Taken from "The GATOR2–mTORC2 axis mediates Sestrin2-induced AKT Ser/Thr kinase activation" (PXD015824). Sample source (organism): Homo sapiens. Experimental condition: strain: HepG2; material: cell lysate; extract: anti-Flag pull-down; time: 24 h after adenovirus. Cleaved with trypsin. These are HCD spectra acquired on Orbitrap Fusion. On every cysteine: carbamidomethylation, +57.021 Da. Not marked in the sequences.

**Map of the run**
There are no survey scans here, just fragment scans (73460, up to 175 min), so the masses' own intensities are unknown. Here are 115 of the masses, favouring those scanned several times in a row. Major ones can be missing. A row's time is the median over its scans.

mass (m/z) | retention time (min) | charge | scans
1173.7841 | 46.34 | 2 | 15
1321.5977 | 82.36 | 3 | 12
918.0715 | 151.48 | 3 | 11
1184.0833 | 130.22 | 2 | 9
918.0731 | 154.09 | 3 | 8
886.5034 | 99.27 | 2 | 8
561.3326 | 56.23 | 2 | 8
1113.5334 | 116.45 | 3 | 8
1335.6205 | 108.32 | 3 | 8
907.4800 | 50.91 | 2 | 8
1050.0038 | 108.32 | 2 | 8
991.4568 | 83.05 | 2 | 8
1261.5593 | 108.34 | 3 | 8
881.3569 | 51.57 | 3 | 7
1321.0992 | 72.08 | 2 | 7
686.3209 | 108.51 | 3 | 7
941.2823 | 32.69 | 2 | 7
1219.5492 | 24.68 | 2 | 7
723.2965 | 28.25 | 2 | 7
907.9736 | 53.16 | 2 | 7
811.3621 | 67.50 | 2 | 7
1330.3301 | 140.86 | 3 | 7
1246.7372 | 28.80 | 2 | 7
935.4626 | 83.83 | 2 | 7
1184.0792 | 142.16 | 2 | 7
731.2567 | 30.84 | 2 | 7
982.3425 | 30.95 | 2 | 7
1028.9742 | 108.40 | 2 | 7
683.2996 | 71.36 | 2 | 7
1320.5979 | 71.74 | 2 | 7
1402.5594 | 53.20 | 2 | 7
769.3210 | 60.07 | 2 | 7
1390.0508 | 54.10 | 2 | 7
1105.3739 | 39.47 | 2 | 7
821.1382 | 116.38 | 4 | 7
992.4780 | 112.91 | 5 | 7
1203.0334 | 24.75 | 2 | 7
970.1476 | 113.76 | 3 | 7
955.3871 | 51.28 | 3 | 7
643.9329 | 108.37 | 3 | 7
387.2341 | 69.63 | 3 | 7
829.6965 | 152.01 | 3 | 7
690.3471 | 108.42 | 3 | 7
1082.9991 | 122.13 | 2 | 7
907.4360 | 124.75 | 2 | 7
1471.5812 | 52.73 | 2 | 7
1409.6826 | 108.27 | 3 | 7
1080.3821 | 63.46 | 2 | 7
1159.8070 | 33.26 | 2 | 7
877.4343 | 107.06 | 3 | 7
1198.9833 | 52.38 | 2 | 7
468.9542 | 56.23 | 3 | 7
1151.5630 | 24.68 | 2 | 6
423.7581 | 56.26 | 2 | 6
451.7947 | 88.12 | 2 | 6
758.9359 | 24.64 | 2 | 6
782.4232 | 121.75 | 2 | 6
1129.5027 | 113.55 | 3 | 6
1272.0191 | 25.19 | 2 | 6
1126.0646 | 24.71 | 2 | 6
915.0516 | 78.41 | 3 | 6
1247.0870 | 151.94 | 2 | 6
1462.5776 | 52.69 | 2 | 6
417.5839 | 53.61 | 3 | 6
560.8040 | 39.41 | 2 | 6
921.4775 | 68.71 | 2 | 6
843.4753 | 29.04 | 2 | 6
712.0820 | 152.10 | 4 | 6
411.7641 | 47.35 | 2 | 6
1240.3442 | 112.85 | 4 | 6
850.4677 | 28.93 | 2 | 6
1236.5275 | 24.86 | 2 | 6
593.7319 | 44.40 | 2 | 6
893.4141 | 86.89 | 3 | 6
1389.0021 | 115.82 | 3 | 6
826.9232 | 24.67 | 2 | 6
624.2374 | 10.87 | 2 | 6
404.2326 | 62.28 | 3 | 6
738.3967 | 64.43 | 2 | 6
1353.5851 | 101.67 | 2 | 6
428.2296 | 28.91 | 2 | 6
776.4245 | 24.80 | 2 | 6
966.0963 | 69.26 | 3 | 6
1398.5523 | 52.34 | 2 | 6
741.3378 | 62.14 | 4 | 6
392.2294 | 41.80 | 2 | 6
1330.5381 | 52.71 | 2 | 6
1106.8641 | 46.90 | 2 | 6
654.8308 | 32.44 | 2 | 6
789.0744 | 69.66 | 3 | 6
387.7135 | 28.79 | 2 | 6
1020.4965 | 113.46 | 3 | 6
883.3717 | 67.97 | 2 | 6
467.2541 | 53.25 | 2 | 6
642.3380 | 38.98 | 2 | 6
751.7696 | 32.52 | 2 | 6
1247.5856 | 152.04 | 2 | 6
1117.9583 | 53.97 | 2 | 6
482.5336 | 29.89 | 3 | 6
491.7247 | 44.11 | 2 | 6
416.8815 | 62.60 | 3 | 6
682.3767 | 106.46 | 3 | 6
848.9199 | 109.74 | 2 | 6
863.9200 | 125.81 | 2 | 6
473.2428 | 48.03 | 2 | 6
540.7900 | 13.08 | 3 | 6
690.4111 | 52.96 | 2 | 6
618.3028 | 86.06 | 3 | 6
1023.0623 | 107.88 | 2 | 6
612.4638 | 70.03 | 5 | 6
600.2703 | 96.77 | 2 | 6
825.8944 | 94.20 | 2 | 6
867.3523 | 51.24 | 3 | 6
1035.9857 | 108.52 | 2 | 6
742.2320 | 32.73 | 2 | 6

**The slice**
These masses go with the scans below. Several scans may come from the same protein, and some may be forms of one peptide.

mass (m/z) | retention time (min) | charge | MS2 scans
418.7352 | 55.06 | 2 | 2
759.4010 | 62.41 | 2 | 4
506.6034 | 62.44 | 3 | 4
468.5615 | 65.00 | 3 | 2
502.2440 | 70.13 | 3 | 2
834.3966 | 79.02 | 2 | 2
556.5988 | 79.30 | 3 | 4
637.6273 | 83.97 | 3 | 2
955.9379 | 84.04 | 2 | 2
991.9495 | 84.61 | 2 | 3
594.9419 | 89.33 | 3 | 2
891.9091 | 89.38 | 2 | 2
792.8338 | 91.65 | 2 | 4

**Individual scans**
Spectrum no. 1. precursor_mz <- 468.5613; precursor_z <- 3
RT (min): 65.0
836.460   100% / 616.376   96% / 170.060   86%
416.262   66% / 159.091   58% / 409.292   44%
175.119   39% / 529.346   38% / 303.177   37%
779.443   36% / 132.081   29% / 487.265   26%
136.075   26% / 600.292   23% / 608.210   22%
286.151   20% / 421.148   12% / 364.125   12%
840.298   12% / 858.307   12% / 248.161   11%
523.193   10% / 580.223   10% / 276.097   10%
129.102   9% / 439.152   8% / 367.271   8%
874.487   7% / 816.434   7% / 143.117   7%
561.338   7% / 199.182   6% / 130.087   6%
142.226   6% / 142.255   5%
Ions assigned: 136.075 [imm(Y)] | 159.091 [imm(W)] | 175.119 [y1] | 286.151 [y2-17] | 303.177 [y2] | 416.262 [y3] | 487.265 [y8^2+] | 529.346 [y4] | 600.292 [y10-18^2+] | 616.376 [y5] | 779.443 [y6] | 836.460 [y7]
Suggested sequence: WEDHGYSLIQR
Match probability: 0.99

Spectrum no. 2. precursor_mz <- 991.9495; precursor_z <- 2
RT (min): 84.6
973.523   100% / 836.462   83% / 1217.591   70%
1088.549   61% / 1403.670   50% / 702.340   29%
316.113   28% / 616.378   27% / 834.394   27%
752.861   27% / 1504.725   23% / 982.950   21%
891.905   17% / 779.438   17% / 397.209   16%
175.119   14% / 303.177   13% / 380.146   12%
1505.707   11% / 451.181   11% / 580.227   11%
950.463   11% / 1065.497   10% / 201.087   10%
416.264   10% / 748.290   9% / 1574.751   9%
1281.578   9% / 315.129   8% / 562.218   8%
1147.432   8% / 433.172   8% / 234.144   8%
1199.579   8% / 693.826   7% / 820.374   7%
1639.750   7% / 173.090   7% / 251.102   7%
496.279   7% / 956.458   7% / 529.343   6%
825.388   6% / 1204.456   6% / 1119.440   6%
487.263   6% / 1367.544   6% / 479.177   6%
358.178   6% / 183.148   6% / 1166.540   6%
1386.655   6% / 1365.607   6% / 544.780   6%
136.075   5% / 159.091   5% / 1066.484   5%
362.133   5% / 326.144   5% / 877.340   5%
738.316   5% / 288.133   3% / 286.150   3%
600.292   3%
Against scan 1, the neutral mass is about 579.22 Da heavier. The peaks in common include scan 1's y1, y2, y3, y4, y5, y6, y7 and y8^2+.
Ions assigned: 136.075 [imm(Y)] | 159.091 [imm(W)] | 173.090 [a2] | 175.119 [y1] | 201.087 [b2] | 251.102 [internal YS] | 286.150 [y2-17] | 288.133 [internal TW] | 303.177 [y2] | 316.113 [b3] | 362.133 [internal DYT-18] | 380.146 [internal DYT] | 416.264 [y3] | 451.181 [a4] | 479.177 [b4] | 487.263 [y8^2+] | 529.343 [y4] | 544.780 [y9^2+] | 562.218 [b5-18] | 580.227 [b5] | 600.292 [y10-18^2+] | 616.378 [y5] | 693.826 [y11-17^2+] | 702.340 [y11^2+] | 748.290 [b6-18] | 752.861 [y12^2+] | 779.438 [y6] | 825.388 [y13-18^2+] | 834.394 [y13^2+] | 836.462 [y7] | 877.340 [b7-18] | 891.905 [y14^2+] | 973.523 [y8] | 982.950 [precursor-18^2+] | 1088.549 [y9] | 1119.440 [a9] | 1147.432 [b9] | 1199.579 [y10-18] | 1204.456 [b10] | 1217.591 [y10] | 1386.655 [y11-17] | 1403.670 [y11] | 1504.725 [y12]
Suggested sequence: AQ[Deamidated]DYTWEDHGYSLIQR
Match probability: 0.98

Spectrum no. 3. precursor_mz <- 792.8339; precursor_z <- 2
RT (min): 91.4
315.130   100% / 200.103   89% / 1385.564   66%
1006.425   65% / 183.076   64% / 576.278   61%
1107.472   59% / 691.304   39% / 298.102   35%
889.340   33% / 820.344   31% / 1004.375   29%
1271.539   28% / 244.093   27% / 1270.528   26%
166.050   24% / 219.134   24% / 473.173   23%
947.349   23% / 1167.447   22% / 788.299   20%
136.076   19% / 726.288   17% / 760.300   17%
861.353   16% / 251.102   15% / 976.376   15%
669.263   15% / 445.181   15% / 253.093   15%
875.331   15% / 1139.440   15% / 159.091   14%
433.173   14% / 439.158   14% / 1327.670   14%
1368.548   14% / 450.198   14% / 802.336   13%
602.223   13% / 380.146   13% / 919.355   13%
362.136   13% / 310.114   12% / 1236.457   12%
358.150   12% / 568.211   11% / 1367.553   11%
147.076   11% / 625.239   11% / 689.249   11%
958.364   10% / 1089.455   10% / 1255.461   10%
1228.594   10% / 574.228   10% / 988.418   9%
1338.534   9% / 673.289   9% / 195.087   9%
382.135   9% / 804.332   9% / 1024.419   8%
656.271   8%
Ions assigned: 136.076 [imm(Y)] | 159.091 [imm(W)] | 183.076 [b2-17] | 195.087 [internal HG] | 200.103 [b2] | 219.134 [y2] | 244.093 [internal QD] | 251.102 [internal YS] | 253.093 [internal DH] | 298.102 [b3-17] | 310.114 [internal DHG] | 315.130 [b3] | 358.150 [internal HGY] | 362.136 [internal DYT-18] | 380.146 [internal DYT] | 382.135 [internal EDH] | 439.158 [internal EDHG] | 445.181 [internal HGYS] | 568.211 [internal WEDH] | 576.278 [y5] | 673.289 [y6-18] | 691.304 [y6] | 802.336 [y7-18] | 820.344 [y7] | 988.418 [y8-18] | 1006.425 [y8] | 1089.455 [y9-18] | 1107.472 [y9] | 1270.528 [y10] | 1271.539 [y10 iso1] | 1367.553 [y11-18] | 1368.548 [y11-18 iso1] | 1385.564 [y11]
Suggested sequence: AQDYTWEDHGYSL
Match probability: 0.99

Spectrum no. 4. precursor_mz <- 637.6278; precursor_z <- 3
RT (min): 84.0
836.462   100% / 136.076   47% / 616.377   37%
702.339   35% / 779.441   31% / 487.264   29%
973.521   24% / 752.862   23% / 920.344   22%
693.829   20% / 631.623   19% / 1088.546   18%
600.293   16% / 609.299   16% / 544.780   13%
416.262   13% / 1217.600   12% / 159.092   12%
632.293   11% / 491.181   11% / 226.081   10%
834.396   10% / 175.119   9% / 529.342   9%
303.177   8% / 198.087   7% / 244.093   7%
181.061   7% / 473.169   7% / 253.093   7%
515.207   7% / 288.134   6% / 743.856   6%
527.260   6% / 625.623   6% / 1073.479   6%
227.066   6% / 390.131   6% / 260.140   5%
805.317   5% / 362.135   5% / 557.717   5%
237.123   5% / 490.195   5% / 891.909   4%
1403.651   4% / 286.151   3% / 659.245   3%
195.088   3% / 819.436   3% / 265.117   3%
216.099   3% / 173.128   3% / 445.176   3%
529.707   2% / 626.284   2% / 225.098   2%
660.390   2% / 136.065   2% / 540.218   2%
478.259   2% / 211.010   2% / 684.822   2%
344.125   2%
Relative to scan 1, this peptide measures about 507.20 Da heavier. Recurring here: that scan's y1, y2, y3, y4, y5, y6, y7 and y8^2+.
Ions assigned: 136.076 [imm(Y)] | 159.092 [imm(W)] | 175.119 [y1] | 195.088 [internal HG] | 216.099 [a2] | 225.098 [internal DH-28] | 226.081 [b2-18] | 227.066 [b2-17] | 237.123 [internal YT-28] | 244.093 [b2] | 253.093 [internal DH] | 260.140 [internal TW-28] | 265.117 [internal YT] | 286.151 [y2-17] | 288.134 [internal TW] | 303.177 [y2] | 390.131 [b3-17] | 416.262 [y3] | 478.259 [y8-18^2+] | 487.264 [y8^2+] | 490.195 [b4-18] | 491.181 [b4-17] | 529.342 [y4] | 544.780 [y9^2+] | 557.717 [b9-18^2+] | 600.293 [y10-18^2+] | 609.299 [y10^2+] | 616.377 [y5] | 631.623 [precursor-18^3+] | 693.829 [y11-17^2+] | 702.339 [y11^2+] | 743.856 [y12-18^2+] | 752.862 [y12^2+] | 779.441 [y6] | 805.317 [b6-18] | 819.436 [y7-17] | 834.396 [y13^2+] | 836.462 [y7] | 891.909 [y14^2+] | 920.344 [b7-18] | 973.521 [y8] | 1088.546 [y9] | 1217.600 [y10]
Suggested sequence: QDYTWEDHGYSLIQR
Match probability: 0.99

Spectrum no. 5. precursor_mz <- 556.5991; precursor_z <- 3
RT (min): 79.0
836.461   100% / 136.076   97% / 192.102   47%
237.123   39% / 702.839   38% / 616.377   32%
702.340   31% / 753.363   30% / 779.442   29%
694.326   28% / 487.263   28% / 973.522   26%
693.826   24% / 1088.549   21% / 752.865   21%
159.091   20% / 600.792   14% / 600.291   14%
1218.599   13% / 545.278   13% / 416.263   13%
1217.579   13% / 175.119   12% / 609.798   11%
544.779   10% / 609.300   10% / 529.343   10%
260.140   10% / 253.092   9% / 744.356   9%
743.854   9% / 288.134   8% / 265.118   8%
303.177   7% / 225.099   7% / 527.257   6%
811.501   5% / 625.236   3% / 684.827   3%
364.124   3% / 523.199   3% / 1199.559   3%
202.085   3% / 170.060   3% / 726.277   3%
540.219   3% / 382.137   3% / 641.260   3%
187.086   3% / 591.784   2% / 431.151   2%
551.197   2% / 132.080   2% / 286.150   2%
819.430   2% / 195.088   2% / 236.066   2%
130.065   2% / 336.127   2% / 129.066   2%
Against scan 4, the neutral mass is about 243.09 Da lighter. The peaks in common include scan 4's y7, y8, y8^2+, y9, y9^2+, y10^2+, y11^2+ and y12^2+.
Ions assigned: 136.076 [imm(Y)] | 159.091 [imm(W)] | 175.119 [y1] | 195.088 [internal HG] | 225.099 [internal DH-28] | 237.123 [a2] | 253.092 [internal DH] | 260.140 [internal TW-28] | 265.118 [b2] | 286.150 [y2-17] | 288.134 [internal TW] | 303.177 [y2] | 364.124 [internal EDH-18] | 382.137 [internal EDH] | 416.263 [y3] | 487.263 [y8^2+] | 529.343 [y4] | 544.779 [y9^2+] | 545.278 [y9^2+ iso1] | 600.291 [y10-18^2+] | 600.792 [y10-17^2+] | 609.300 [y10^2+] | 609.798 [y10^2+ iso1] | 616.377 [y5] | 693.826 [y11-17^2+] | 694.326 [y11-17^2+ iso1] | 702.340 [y11^2+] | 702.839 [y11^2+ iso1] | 743.854 [y12-18^2+] | 744.356 [y12-17^2+] | 752.865 [y12^2+] | 753.363 [y12^2+ iso1] | 779.442 [y6] | 819.430 [y7-17] | 836.461 [y7] | 973.522 [y8] | 1088.549 [y9]
Suggested sequence: YTWEDHGYSLIQR
Match probability: 0.99

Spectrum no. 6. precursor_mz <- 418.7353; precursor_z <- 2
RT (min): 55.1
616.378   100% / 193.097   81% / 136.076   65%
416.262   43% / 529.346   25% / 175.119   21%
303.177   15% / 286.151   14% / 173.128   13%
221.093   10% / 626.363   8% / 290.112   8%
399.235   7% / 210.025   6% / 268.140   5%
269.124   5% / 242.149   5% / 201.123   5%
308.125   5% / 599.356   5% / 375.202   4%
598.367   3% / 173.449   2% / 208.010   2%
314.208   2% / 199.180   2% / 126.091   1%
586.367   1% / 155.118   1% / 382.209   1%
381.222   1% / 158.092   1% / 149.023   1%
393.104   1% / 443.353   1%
Against scan 1, this peptide measures about 567.21 Da lighter. Recurring here: scan 1's y1, y2, y3, y4 and y5.
Ions assigned: 136.076 [imm(Y)] | 158.092 [y1-17] | 173.128 [internal SL-28] | 175.119 [y1] | 193.097 [a2] | 201.123 [internal SL] | 221.093 [b2] | 242.149 [internal IQ] | 286.151 [y2-17] | 290.112 [b3-18] | 303.177 [y2] | 308.125 [b3] | 314.208 [internal SLI] | 381.222 [y6-18^2+] | 399.235 [y3-17] | 416.262 [y3] | 529.346 [y4] | 598.367 [y5-18] | 599.356 [y5-17] | 616.378 [y5]
Suggested sequence: GYSLIQR
Match probability: 0.99

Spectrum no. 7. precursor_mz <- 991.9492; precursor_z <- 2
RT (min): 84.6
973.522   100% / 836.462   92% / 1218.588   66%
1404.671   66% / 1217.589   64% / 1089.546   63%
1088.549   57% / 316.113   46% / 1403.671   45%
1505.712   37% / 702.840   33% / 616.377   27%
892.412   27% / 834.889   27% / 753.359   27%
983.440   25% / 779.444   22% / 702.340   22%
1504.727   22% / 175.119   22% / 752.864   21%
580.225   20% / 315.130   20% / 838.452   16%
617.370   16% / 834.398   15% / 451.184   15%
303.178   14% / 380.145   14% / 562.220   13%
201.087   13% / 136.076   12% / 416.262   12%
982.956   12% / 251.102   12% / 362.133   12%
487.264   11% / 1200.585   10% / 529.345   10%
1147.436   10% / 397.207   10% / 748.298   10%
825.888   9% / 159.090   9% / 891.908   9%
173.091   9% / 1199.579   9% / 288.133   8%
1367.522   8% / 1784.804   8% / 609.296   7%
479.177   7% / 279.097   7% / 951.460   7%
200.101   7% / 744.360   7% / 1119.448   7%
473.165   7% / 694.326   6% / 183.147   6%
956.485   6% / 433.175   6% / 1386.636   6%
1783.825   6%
Same precursor as scan 2 and at about the same time. The peaks in common include that scan's y9, y10, y11, y11^2+, y12, y12^2+, y13^2+ and y14^2+.
Ions assigned: 136.076 [imm(Y)] | 159.090 [imm(W)] | 173.091 [a2] | 175.119 [y1] | 201.087 [b2] | 251.102 [internal YS] | 279.097 [internal DY] | 288.133 [internal TW] | 303.178 [y2] | 316.113 [b3] | 362.133 [internal DYT-18] | 380.145 [internal DYT] | 416.262 [y3] | 451.184 [a4] | 479.177 [b4] | 487.264 [y8^2+] | 529.345 [y4] | 562.220 [b5-18] | 580.225 [b5] | 609.296 [y10^2+] | 616.377 [y5] | 702.340 [y11^2+] | 702.840 [y11^2+ iso1] | 748.298 [b6-18] | 752.864 [y12^2+] | 753.359 [y12^2+ iso1] | 779.444 [y6] | 825.888 [y13-17^2+] | 834.398 [y13^2+] | 836.462 [y7] | 891.908 [y14^2+] | 973.522 [y8] | 983.440 [precursor-17^2+] | 1088.549 [y9] | 1089.546 [y9 iso1] | 1147.436 [b9] | 1199.579 [y10-18] | 1200.585 [y10-18 iso1] | 1217.589 [y10] | 1218.588 [y10 iso1] | 1367.522 [b11] | 1386.636 [y11-17] | 1403.671 [y11] | 1404.671 [y11 iso1] | 1504.727 [y12]
Suggested sequence: AQ[Deamidated]DYTWEDHGYSLIQR
Match probability: 0.98

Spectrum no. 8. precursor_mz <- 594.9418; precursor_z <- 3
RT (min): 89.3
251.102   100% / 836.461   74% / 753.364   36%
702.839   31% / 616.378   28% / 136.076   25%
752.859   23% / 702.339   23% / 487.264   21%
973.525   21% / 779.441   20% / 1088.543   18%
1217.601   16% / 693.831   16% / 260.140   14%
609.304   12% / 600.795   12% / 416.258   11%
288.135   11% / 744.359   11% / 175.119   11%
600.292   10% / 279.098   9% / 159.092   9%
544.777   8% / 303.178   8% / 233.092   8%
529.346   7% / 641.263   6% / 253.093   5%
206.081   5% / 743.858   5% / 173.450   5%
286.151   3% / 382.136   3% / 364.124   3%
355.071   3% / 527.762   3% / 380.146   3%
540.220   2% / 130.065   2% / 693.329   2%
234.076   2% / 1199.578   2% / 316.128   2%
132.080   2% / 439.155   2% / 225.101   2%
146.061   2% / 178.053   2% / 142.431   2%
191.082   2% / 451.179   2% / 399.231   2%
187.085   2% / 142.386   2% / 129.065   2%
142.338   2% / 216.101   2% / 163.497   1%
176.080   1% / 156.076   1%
Against scan 5, the neutral mass is about 115.03 Da heavier. Shared peaks include scan 5's y7, y8, y8^2+, y9, y9^2+, y10^2+, y11^2+ and y12^2+. Shifted by that mass: that scan's b2 to 380.146 (b3 here).
Ions assigned: 136.076 [imm(Y)] | 159.092 [imm(W)] | 175.119 [y1] | 251.102 [a2] | 253.093 [internal DH] | 260.140 [internal TW-28] | 279.098 [b2] | 286.151 [y2-17] | 288.135 [internal TW] | 303.178 [y2] | 316.128 [internal WE] | 364.124 [internal EDH-18] | 380.146 [b3] | 382.136 [internal EDH] | 399.231 [y3-17] | 416.258 [y3] | 439.155 [internal EDHG] | 487.264 [y8^2+] | 529.346 [y4] | 544.777 [y9^2+] | 600.292 [y10-18^2+] | 600.795 [y10-18^2+ iso1] | 609.304 [y10^2+] | 616.378 [y5] | 693.329 [y11-18^2+] | 693.831 [y11-17^2+] | 702.339 [y11^2+] | 702.839 [y11^2+ iso1] | 743.858 [y12-18^2+] | 752.859 [y12^2+] | 753.364 [y12^2+ iso1] | 779.441 [y6] | 836.461 [y7] | 973.525 [y8] | 1088.543 [y9] | 1199.578 [y10-18] | 1217.601 [y10]
Suggested sequence: DYTWEDHGYSLIQR
Match probability: 0.99

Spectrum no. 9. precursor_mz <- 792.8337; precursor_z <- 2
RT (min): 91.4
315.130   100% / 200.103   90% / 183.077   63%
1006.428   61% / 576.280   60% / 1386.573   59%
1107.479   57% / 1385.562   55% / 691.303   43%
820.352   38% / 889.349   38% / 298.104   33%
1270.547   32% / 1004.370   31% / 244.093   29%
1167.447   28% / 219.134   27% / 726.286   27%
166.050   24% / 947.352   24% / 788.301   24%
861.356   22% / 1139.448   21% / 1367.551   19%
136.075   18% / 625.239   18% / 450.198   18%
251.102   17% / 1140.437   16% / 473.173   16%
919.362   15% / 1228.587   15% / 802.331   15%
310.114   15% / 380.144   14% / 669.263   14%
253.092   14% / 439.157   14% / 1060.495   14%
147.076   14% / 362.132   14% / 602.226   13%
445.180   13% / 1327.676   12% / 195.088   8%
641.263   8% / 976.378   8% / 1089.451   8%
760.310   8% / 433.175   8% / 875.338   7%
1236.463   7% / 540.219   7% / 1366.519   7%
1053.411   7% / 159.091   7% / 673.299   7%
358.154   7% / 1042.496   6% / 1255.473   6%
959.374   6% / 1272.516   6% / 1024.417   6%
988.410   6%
Same precursor as scan 3 and at about the same time. Shared peaks include scan 3's y2, y5, y6, y7, y8, y9, y10 and y11.
Ions assigned: 136.075 [imm(Y)] | 159.091 [imm(W)] | 183.077 [b2-17] | 195.088 [internal HG] | 200.103 [b2] | 219.134 [y2] | 244.093 [internal QD] | 251.102 [internal YS] | 253.092 [internal DH] | 298.104 [b3-17] | 310.114 [internal DHG] | 315.130 [b3] | 358.154 [internal HGY] | 380.144 [internal DYT] | 439.157 [internal EDHG] | 445.180 [internal HGYS] | 576.280 [y5] | 673.299 [y6-18] | 691.303 [y6] | 802.331 [y7-18] | 820.352 [y7] | 988.410 [y8-18] | 1006.428 [y8] | 1089.451 [y9-18] | 1107.479 [y9] | 1270.547 [y10] | 1366.519 [b11] | 1367.551 [y11-18] | 1385.562 [y11] | 1386.573 [y11 iso1]
Suggested sequence: AQDYTWEDHGYSL
Match probability: 0.99

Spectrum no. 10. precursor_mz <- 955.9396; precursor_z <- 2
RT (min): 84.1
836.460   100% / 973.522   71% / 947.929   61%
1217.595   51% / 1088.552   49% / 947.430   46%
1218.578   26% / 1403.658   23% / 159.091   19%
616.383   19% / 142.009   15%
Same neutral mass as scan 4, in a different charge state and at about the same time. Recurring here: that scan's y5, y7, y8, y9 and y10.
Ions assigned: 159.091 [imm(W)] | 616.383 [y5] | 836.460 [y7] | 947.430 [precursor-17^2+] | 947.929 [precursor-17^2+ iso1] | 973.522 [y8] | 1088.552 [y9] | 1217.595 [y10] | 1403.658 [y11]
Suggested sequence: QDYTWEDHGYSLIQR
Match probability: 0.90

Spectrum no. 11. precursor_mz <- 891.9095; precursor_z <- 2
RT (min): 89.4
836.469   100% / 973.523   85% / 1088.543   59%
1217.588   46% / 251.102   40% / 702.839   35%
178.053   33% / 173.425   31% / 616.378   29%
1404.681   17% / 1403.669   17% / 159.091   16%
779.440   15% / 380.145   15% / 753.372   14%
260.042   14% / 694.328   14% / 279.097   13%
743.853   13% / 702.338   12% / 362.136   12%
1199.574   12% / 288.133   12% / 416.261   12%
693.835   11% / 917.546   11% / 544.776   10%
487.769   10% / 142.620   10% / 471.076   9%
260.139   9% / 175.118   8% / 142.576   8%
The same neutral mass as scan 8, at another charge and at about the same time. The peaks in common include scan 8's y5, y6, y7, y8, y9, y9^2+, y10 and y11^2+.
Ions assigned: 159.091 [imm(W)] | 175.118 [y1] | 251.102 [a2] | 260.139 [internal TW-28] | 279.097 [b2] | 288.133 [internal TW] | 362.136 [b3-18] | 380.145 [b3] | 416.261 [y3] | 544.776 [y9^2+] | 616.378 [y5] | 702.338 [y11^2+] | 743.853 [y12-18^2+] | 779.440 [y6] | 836.469 [y7] | 973.523 [y8] | 1088.543 [y9] | 1199.574 [y10-18] | 1217.588 [y10] | 1403.669 [y11] | 1404.681 [y11 iso1]
Suggested sequence: DYTWEDHGYSLIQR
Match probability: 0.99

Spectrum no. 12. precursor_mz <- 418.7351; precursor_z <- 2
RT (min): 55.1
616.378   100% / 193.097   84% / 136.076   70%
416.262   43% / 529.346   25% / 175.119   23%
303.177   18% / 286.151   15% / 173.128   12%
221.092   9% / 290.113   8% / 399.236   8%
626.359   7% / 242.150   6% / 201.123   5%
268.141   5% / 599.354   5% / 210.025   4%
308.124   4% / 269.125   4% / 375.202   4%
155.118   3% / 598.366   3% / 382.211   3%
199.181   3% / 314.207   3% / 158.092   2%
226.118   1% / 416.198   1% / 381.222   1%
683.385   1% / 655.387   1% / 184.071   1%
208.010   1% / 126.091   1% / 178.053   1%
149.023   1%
Same precursor as scan 6 and at about the same time. Shared peaks include scan 6's b2, b3, y1, y2, y3, y4 and y5.
Ions assigned: 136.076 [imm(Y)] | 158.092 [y1-17] | 173.128 [internal SL-28] | 175.119 [y1] | 193.097 [a2] | 201.123 [internal SL] | 221.092 [b2] | 242.150 [internal IQ] | 286.151 [y2-17] | 290.113 [b3-18] | 303.177 [y2] | 308.124 [b3] | 314.207 [internal SLI] | 381.222 [y6-18^2+] | 399.236 [y3-17] | 416.262 [y3] | 529.346 [y4] | 598.366 [y5-18] | 599.354 [y5-17] | 616.378 [y5]
Suggested sequence: GYSLIQR
Match probability: 0.99

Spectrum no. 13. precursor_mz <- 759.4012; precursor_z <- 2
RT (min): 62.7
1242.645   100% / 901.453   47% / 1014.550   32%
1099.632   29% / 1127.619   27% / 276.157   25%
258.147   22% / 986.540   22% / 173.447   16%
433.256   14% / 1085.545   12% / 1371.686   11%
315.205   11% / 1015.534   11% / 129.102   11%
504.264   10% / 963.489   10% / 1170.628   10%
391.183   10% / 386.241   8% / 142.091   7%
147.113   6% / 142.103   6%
Ions assigned: 129.102 [y1-18] | 147.113 [y1] | 258.147 [y2-18] | 276.157 [y2] | 391.183 [y3] | 433.256 [b3] | 504.264 [y4] | 901.453 [b8] | 986.540 [a9] | 1014.550 [b9] | 1085.545 [y10] | 1099.632 [a10] | 1127.619 [b10] | 1242.645 [b11] | 1371.686 [b12]
Suggested sequence: RLYPEGGQLLDEK
Match probability: 0.99

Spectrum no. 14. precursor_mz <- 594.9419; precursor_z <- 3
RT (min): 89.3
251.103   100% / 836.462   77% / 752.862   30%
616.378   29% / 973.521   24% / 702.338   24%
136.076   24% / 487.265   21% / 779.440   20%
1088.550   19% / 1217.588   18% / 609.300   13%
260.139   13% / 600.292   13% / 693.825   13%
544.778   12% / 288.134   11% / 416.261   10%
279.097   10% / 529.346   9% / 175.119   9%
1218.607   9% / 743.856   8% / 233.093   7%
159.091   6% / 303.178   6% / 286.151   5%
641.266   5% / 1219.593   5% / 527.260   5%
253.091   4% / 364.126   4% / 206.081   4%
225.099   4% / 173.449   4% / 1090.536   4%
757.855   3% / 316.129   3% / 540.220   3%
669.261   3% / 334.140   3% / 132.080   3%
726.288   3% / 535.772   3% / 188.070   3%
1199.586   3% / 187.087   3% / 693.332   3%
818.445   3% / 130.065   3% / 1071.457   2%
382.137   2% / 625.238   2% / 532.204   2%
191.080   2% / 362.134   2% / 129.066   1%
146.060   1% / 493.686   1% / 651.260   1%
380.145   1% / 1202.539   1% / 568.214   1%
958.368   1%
The same precursor as scan 8 and at about the same time. The peaks in common include scan 8's y8, y8^2+, y9, y9^2+, y10, y10^2+, y11^2+ and y12^2+.
Ions assigned: 136.076 [imm(Y)] | 159.091 [imm(W)] | 175.119 [y1] | 225.099 [internal DH-28] | 251.103 [a2] | 253.091 [internal DH] | 260.139 [internal TW-28] | 279.097 [b2] | 286.151 [y2-17] | 288.134 [internal TW] | 303.178 [y2] | 316.129 [internal WE] | 362.134 [b3-18] | 364.126 [internal EDH-18] | 380.145 [b3] | 382.137 [internal EDH] | 416.261 [y3] | 487.265 [y8^2+] | 493.686 [b8-18^2+] | 529.346 [y4] | 532.204 [internal TWED] | 535.772 [y9-18^2+] | 544.778 [y9^2+] | 568.214 [internal WEDH] | 600.292 [y10-18^2+] | 609.300 [y10^2+] | 616.378 [y5] | 693.332 [y11-18^2+] | 693.825 [y11-17^2+] | 702.338 [y11^2+] | 743.856 [y12-18^2+] | 752.862 [y12^2+] | 779.440 [y6] | 818.445 [y7-18] | 836.462 [y7] | 973.521 [y8] | 1088.550 [y9] | 1199.586 [y10-18] | 1217.588 [y10]
Suggested sequence: DYTWEDHGYSLIQR
Match probability: 0.99

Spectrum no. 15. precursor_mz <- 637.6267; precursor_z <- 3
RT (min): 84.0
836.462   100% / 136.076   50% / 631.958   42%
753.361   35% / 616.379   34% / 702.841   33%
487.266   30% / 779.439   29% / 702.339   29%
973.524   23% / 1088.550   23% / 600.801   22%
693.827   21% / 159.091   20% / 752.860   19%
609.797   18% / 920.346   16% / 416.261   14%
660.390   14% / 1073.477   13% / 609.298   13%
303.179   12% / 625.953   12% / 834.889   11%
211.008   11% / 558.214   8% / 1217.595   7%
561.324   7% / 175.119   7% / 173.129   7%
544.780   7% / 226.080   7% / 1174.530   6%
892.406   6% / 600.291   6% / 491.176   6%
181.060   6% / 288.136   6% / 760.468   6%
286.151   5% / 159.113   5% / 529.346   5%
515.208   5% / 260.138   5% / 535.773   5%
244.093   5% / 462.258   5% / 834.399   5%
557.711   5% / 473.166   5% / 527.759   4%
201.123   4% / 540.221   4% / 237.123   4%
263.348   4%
The same precursor as scan 4 and at about the same time. Shared peaks include scan 4's y8^2+, y9, y9^2+, y10, y10^2+, y11^2+, y12^2+ and y13^2+.
Ions assigned: 136.076 [imm(Y)] | 159.091 [imm(W)] | 173.129 [internal SL-28] | 175.119 [y1] | 201.123 [internal SL] | 226.080 [b2-18] | 244.093 [b2] | 260.138 [internal TW-28] | 286.151 [y2-17] | 288.136 [internal TW] | 303.179 [y2] | 416.261 [y3] | 487.266 [y8^2+] | 491.176 [b4-17] | 529.346 [y4] | 535.773 [y9-18^2+] | 544.780 [y9^2+] | 557.711 [b9-18^2+] | 558.214 [b9-17^2+] | 600.291 [y10-18^2+] | 609.298 [y10^2+] | 609.797 [y10^2+ iso1] | 616.379 [y5] | 631.958 [precursor-17^3+] | 693.827 [y11-17^2+] | 702.339 [y11^2+] | 702.841 [y11^2+ iso1] | 752.860 [y12^2+] | 779.439 [y6] | 834.399 [y13^2+] | 836.462 [y7] | 920.346 [b7-18] | 973.524 [y8] | 1088.550 [y9] | 1217.595 [y10]
Suggested sequence: QDYTWEDHGYSLIQR
Match probability: 0.99

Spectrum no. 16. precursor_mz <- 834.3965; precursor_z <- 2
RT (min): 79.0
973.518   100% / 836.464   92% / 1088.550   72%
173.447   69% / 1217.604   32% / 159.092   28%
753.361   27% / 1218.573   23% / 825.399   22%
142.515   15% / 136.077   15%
The same neutral mass as scan 5, in a different charge state and at about the same time. Recurring here: scan 5's y7, y8 and y9.
Ions assigned: 136.077 [imm(Y)] | 159.092 [imm(W)] | 825.399 [precursor-18^2+] | 836.464 [y7] | 973.518 [y8] | 1088.550 [y9] | 1217.604 [y10]
Suggested sequence: YTWEDHGYSLIQR
Match probability: 0.90

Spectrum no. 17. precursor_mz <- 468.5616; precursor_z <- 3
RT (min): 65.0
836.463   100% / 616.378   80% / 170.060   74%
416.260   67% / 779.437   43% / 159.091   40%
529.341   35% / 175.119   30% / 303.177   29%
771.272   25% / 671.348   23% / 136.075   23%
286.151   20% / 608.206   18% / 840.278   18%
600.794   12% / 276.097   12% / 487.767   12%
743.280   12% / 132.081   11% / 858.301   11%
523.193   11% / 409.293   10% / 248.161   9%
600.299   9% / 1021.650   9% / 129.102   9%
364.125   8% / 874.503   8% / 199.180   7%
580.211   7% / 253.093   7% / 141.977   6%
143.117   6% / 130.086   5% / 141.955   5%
The same precursor as scan 1 and at about the same time. Recurring here: that scan's y1, y2, y3, y4, y5, y6 and y7.
Ions assigned: 136.075 [imm(Y)] | 159.091 [imm(W)] | 175.119 [y1] | 253.093 [internal DH] | 286.151 [y2-17] | 303.177 [y2] | 416.260 [y3] | 529.341 [y4] | 600.299 [y10-18^2+] | 600.794 [y10-17^2+] | 616.378 [y5] | 779.437 [y6] | 836.463 [y7]
Suggested sequence: WEDHGYSLIQR
Match probability: 0.99

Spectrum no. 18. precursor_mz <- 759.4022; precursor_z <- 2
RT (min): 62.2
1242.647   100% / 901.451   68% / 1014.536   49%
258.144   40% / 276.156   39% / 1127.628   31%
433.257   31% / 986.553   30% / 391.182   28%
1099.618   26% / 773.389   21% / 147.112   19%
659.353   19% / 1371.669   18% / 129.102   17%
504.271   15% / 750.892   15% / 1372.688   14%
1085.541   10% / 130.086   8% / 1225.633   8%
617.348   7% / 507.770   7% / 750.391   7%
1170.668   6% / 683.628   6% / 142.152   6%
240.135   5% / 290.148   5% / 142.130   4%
The same precursor as scan 13. Shared peaks include that scan's b10, b11, b12, y1, y2, y3, y4 and y10.
Ions assigned: 129.102 [y1-18] | 130.086 [y1-17] | 147.112 [y1] | 258.144 [y2-18] | 276.156 [y2] | 391.182 [y3] | 433.257 [b3] | 504.271 [y4] | 507.770 [b9^2+] | 617.348 [y5] | 659.353 [b5] | 750.391 [precursor-18^2+] | 750.892 [precursor-17^2+] | 773.389 [b7] | 901.451 [b8] | 1014.536 [b9] | 1085.541 [y10] | 1099.618 [a10] | 1127.628 [b10] | 1225.633 [b11-17] | 1242.647 [b11] | 1371.669 [b12]
Suggested sequence: RLYPEGGQLLDEK
Match probability: 0.99

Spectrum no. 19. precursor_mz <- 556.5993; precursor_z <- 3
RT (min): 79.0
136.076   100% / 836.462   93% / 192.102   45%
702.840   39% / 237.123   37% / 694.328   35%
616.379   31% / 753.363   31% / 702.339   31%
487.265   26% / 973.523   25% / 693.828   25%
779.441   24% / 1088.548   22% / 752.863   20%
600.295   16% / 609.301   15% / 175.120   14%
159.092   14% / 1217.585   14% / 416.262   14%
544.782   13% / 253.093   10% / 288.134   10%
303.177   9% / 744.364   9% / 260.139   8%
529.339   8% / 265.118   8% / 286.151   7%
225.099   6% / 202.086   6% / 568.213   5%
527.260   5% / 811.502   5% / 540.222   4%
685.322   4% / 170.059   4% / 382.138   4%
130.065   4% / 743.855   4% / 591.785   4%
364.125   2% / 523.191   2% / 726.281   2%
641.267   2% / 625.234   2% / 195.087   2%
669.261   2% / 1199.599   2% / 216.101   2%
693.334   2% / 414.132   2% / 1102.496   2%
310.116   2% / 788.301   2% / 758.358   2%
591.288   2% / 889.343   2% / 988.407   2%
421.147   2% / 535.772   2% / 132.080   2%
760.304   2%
The same precursor as scan 5 and at about the same time. The peaks in common include that scan's y7, y8, y8^2+, y9, y9^2+, y10^2+, y11^2+ and y12^2+.
Ions assigned: 136.076 [imm(Y)] | 159.092 [imm(W)] | 175.120 [y1] | 195.087 [internal HG] | 225.099 [internal DH-28] | 237.123 [a2] | 253.093 [internal DH] | 260.139 [internal TW-28] | 265.118 [b2] | 286.151 [y2-17] | 288.134 [internal TW] | 303.177 [y2] | 310.116 [internal DHG] | 364.125 [internal EDH-18] | 382.138 [internal EDH] | 416.262 [y3] | 487.265 [y8^2+] | 529.339 [y4] | 535.772 [y9-18^2+] | 544.782 [y9^2+] | 568.213 [internal WEDH] | 600.295 [y10-18^2+] | 609.301 [y10^2+] | 616.379 [y5] | 693.334 [y11-18^2+] | 693.828 [y11-17^2+] | 694.328 [y11-17^2+ iso1] | 702.339 [y11^2+] | 702.840 [y11^2+ iso1] | 743.855 [y12-18^2+] | 752.863 [y12^2+] | 753.363 [y12^2+ iso1] | 779.441 [y6] | 836.462 [y7] | 889.343 [b7] | 973.523 [y8] | 1088.548 [y9] | 1217.585 [y10]
Suggested sequence: YTWEDHGYSLIQR
Match probability: 0.99

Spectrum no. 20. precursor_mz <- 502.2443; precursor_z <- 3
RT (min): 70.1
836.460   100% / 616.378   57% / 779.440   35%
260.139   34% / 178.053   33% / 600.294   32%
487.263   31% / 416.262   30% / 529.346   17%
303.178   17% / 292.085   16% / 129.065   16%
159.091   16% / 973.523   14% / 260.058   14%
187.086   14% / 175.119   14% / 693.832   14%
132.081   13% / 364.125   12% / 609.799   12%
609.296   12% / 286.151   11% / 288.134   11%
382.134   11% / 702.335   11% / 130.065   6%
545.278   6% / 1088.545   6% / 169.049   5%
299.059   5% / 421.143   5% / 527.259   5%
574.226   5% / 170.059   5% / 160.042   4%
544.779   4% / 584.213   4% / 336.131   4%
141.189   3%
Compared with scan 17, this peptide measures about 101.05 Da heavier. Shared peaks include that scan's y1, y2, y3, y4, y5, y6 and y7.
Ions assigned: 159.091 [imm(W)] | 175.119 [y1] | 260.139 [a2] | 286.151 [y2-17] | 288.134 [b2] | 303.178 [y2] | 364.125 [internal EDH-18] | 382.134 [internal EDH] | 416.262 [y3] | 487.263 [y8^2+] | 529.346 [y4] | 544.779 [y9^2+] | 600.294 [y10-18^2+] | 609.296 [y10^2+] | 609.799 [y10^2+ iso1] | 616.378 [y5] | 693.832 [y11-17^2+] | 702.335 [y11^2+] | 779.440 [y6] | 836.460 [y7] | 973.523 [y8] | 1088.545 [y9]
Suggested sequence: TWEDHGYSLIQR
Match probability: 0.99

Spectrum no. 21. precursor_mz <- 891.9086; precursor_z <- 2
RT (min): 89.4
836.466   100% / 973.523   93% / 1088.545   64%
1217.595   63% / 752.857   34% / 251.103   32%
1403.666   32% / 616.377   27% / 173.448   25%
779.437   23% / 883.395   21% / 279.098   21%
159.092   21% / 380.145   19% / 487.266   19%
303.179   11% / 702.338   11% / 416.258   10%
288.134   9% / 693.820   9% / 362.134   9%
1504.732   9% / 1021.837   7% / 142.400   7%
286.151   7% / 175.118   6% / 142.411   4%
The same neutral mass as scan 8, in a different charge state and at about the same time. The peaks in common include scan 8's y6, y7, y8, y8^2+, y9, y10, y11^2+ and y12^2+.
Ions assigned: 159.092 [imm(W)] | 175.118 [y1] | 251.103 [a2] | 279.098 [b2] | 286.151 [y2-17] | 288.134 [internal TW] | 303.179 [y2] | 362.134 [b3-18] | 380.145 [b3] | 416.258 [y3] | 487.266 [y8^2+] | 616.377 [y5] | 693.820 [y11-17^2+] | 702.338 [y11^2+] | 752.857 [y12^2+] | 779.437 [y6] | 836.466 [y7] | 883.395 [precursor-17^2+] | 973.523 [y8] | 1088.545 [y9] | 1217.595 [y10] | 1403.666 [y11] | 1504.732 [y12]
Suggested sequence: DYTWEDHGYSLIQR
Match probability: 0.99

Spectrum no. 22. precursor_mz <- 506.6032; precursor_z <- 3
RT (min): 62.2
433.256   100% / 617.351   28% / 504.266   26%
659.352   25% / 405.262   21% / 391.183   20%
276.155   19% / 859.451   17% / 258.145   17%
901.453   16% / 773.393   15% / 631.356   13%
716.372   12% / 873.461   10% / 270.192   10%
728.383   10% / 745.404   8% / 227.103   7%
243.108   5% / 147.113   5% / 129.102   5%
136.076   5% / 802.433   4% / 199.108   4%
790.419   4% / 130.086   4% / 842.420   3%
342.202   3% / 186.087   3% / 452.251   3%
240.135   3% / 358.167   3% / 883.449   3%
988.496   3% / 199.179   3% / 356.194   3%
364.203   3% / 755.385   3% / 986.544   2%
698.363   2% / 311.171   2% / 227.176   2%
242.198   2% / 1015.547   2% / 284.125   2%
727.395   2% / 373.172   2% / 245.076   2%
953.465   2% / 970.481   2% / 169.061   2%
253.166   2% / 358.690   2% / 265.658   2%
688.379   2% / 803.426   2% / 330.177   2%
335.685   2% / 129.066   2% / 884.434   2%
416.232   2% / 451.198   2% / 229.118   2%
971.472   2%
Same neutral mass as scan 13, in a different charge state and at about the same time. Shared peaks include scan 13's b3, b8, y1, y2, y3 and y4.
Ions assigned: 129.102 [y1-18] | 130.086 [y1-17] | 136.076 [imm(Y)] | 147.113 [y1] | 186.087 [internal GQ] | 199.108 [internal PE-28] | 199.179 [internal LL-28] | 227.103 [internal PE] | 227.176 [internal LL] | 229.118 [internal LD] | 242.198 [a2] | 243.108 [internal GGQ] | 245.076 [internal DE] | 253.166 [b2-17] | 258.145 [y2-18] | 265.658 [b4^2+] | 270.192 [b2] | 276.155 [y2] | 284.125 [internal PEG] | 330.177 [b5^2+] | 342.202 [internal LLD] | 356.194 [internal GGQL] | 358.690 [b6^2+] | 364.203 [y6-18^2+] | 373.172 [y3-18] | 391.183 [y3] | 405.262 [a3] | 416.232 [b3-17] | 433.256 [b3] | 504.266 [y4] | 617.351 [y5] | 631.356 [a5] | 659.352 [b5] | 688.379 [a6] | 698.363 [b6-18] | 716.372 [b6] | 727.395 [y6-18] | 728.383 [y6-17] | 745.404 [y6] | 755.385 [b7-18] | 773.393 [b7] | 802.433 [y7] | 842.420 [y8-17] | 859.451 [y8] | 873.461 [a8] | 883.449 [b8-18] | 884.434 [b8-17] | 901.453 [b8] | 970.481 [y9-18] | 971.472 [y9-17] | 988.496 [y9]
Suggested sequence: RLYPEGGQLLDEK
Match probability: 0.99

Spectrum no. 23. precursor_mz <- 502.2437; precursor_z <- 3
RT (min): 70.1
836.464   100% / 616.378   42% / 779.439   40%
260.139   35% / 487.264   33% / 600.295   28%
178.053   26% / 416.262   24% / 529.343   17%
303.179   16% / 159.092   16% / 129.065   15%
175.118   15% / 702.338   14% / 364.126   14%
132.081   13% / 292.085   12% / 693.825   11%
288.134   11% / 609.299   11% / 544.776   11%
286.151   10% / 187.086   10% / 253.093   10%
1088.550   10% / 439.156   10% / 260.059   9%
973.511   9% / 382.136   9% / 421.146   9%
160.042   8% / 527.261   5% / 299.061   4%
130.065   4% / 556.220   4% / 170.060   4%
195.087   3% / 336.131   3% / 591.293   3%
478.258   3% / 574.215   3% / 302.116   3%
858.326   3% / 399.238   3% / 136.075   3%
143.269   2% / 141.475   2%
The same precursor as scan 20 and at about the same time. Shared peaks include scan 20's y6, y7, y8, y8^2+, y9, y9^2+, y10^2+ and y11^2+.
Ions assigned: 136.075 [imm(Y)] | 159.092 [imm(W)] | 175.118 [y1] | 195.087 [internal HG] | 253.093 [internal DH] | 260.139 [a2] | 286.151 [y2-17] | 288.134 [b2] | 303.179 [y2] | 364.126 [internal EDH-18] | 382.136 [internal EDH] | 399.238 [y3-17] | 416.262 [y3] | 439.156 [internal EDHG] | 478.258 [y8-18^2+] | 487.264 [y8^2+] | 529.343 [y4] | 544.776 [y9^2+] | 600.295 [y10-18^2+] | 609.299 [y10^2+] | 616.378 [y5] | 693.825 [y11-17^2+] | 702.338 [y11^2+] | 779.439 [y6] | 836.464 [y7] | 973.511 [y8] | 1088.550 [y9]
Suggested sequence: TWEDHGYSLIQR
Match probability: 0.99

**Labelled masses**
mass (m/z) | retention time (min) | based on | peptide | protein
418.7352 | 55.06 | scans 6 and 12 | GYSLIQR | SESN2
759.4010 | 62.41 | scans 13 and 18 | RLYPEGGQLLDEK | SESN2
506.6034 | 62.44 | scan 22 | RLYPEGGQLLDEK | SESN2
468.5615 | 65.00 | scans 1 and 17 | WEDHGYSLIQR | SESN2
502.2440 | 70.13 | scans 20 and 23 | TWEDHGYSLIQR | SESN2
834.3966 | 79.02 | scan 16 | YTWEDHGYSLIQR | SESN2
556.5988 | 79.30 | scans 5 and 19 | YTWEDHGYSLIQR | SESN2
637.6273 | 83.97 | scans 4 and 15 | QDYTWEDHGYSLIQR | SESN2
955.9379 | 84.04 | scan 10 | QDYTWEDHGYSLIQR | SESN2
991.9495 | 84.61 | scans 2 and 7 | AQ[Deamidated]DYTWEDHGYSLIQR | SESN2
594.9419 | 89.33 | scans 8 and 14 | DYTWEDHGYSLIQR | SESN2
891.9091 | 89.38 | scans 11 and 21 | DYTWEDHGYSLIQR | SESN2
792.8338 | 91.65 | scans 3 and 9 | AQDYTWEDHGYSL | SESN2

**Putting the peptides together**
- Scans 1, 2, 3, 4, 5, 6, 7, 8, 9, 10, 11, 12, 13, 14, 15, 16, 17, 18, 19, 20, 21, 22 and 23: 9 peptides of Sestrin-2 (SESN2, P58004). These scans cover residues 339-366 of its 480 residues.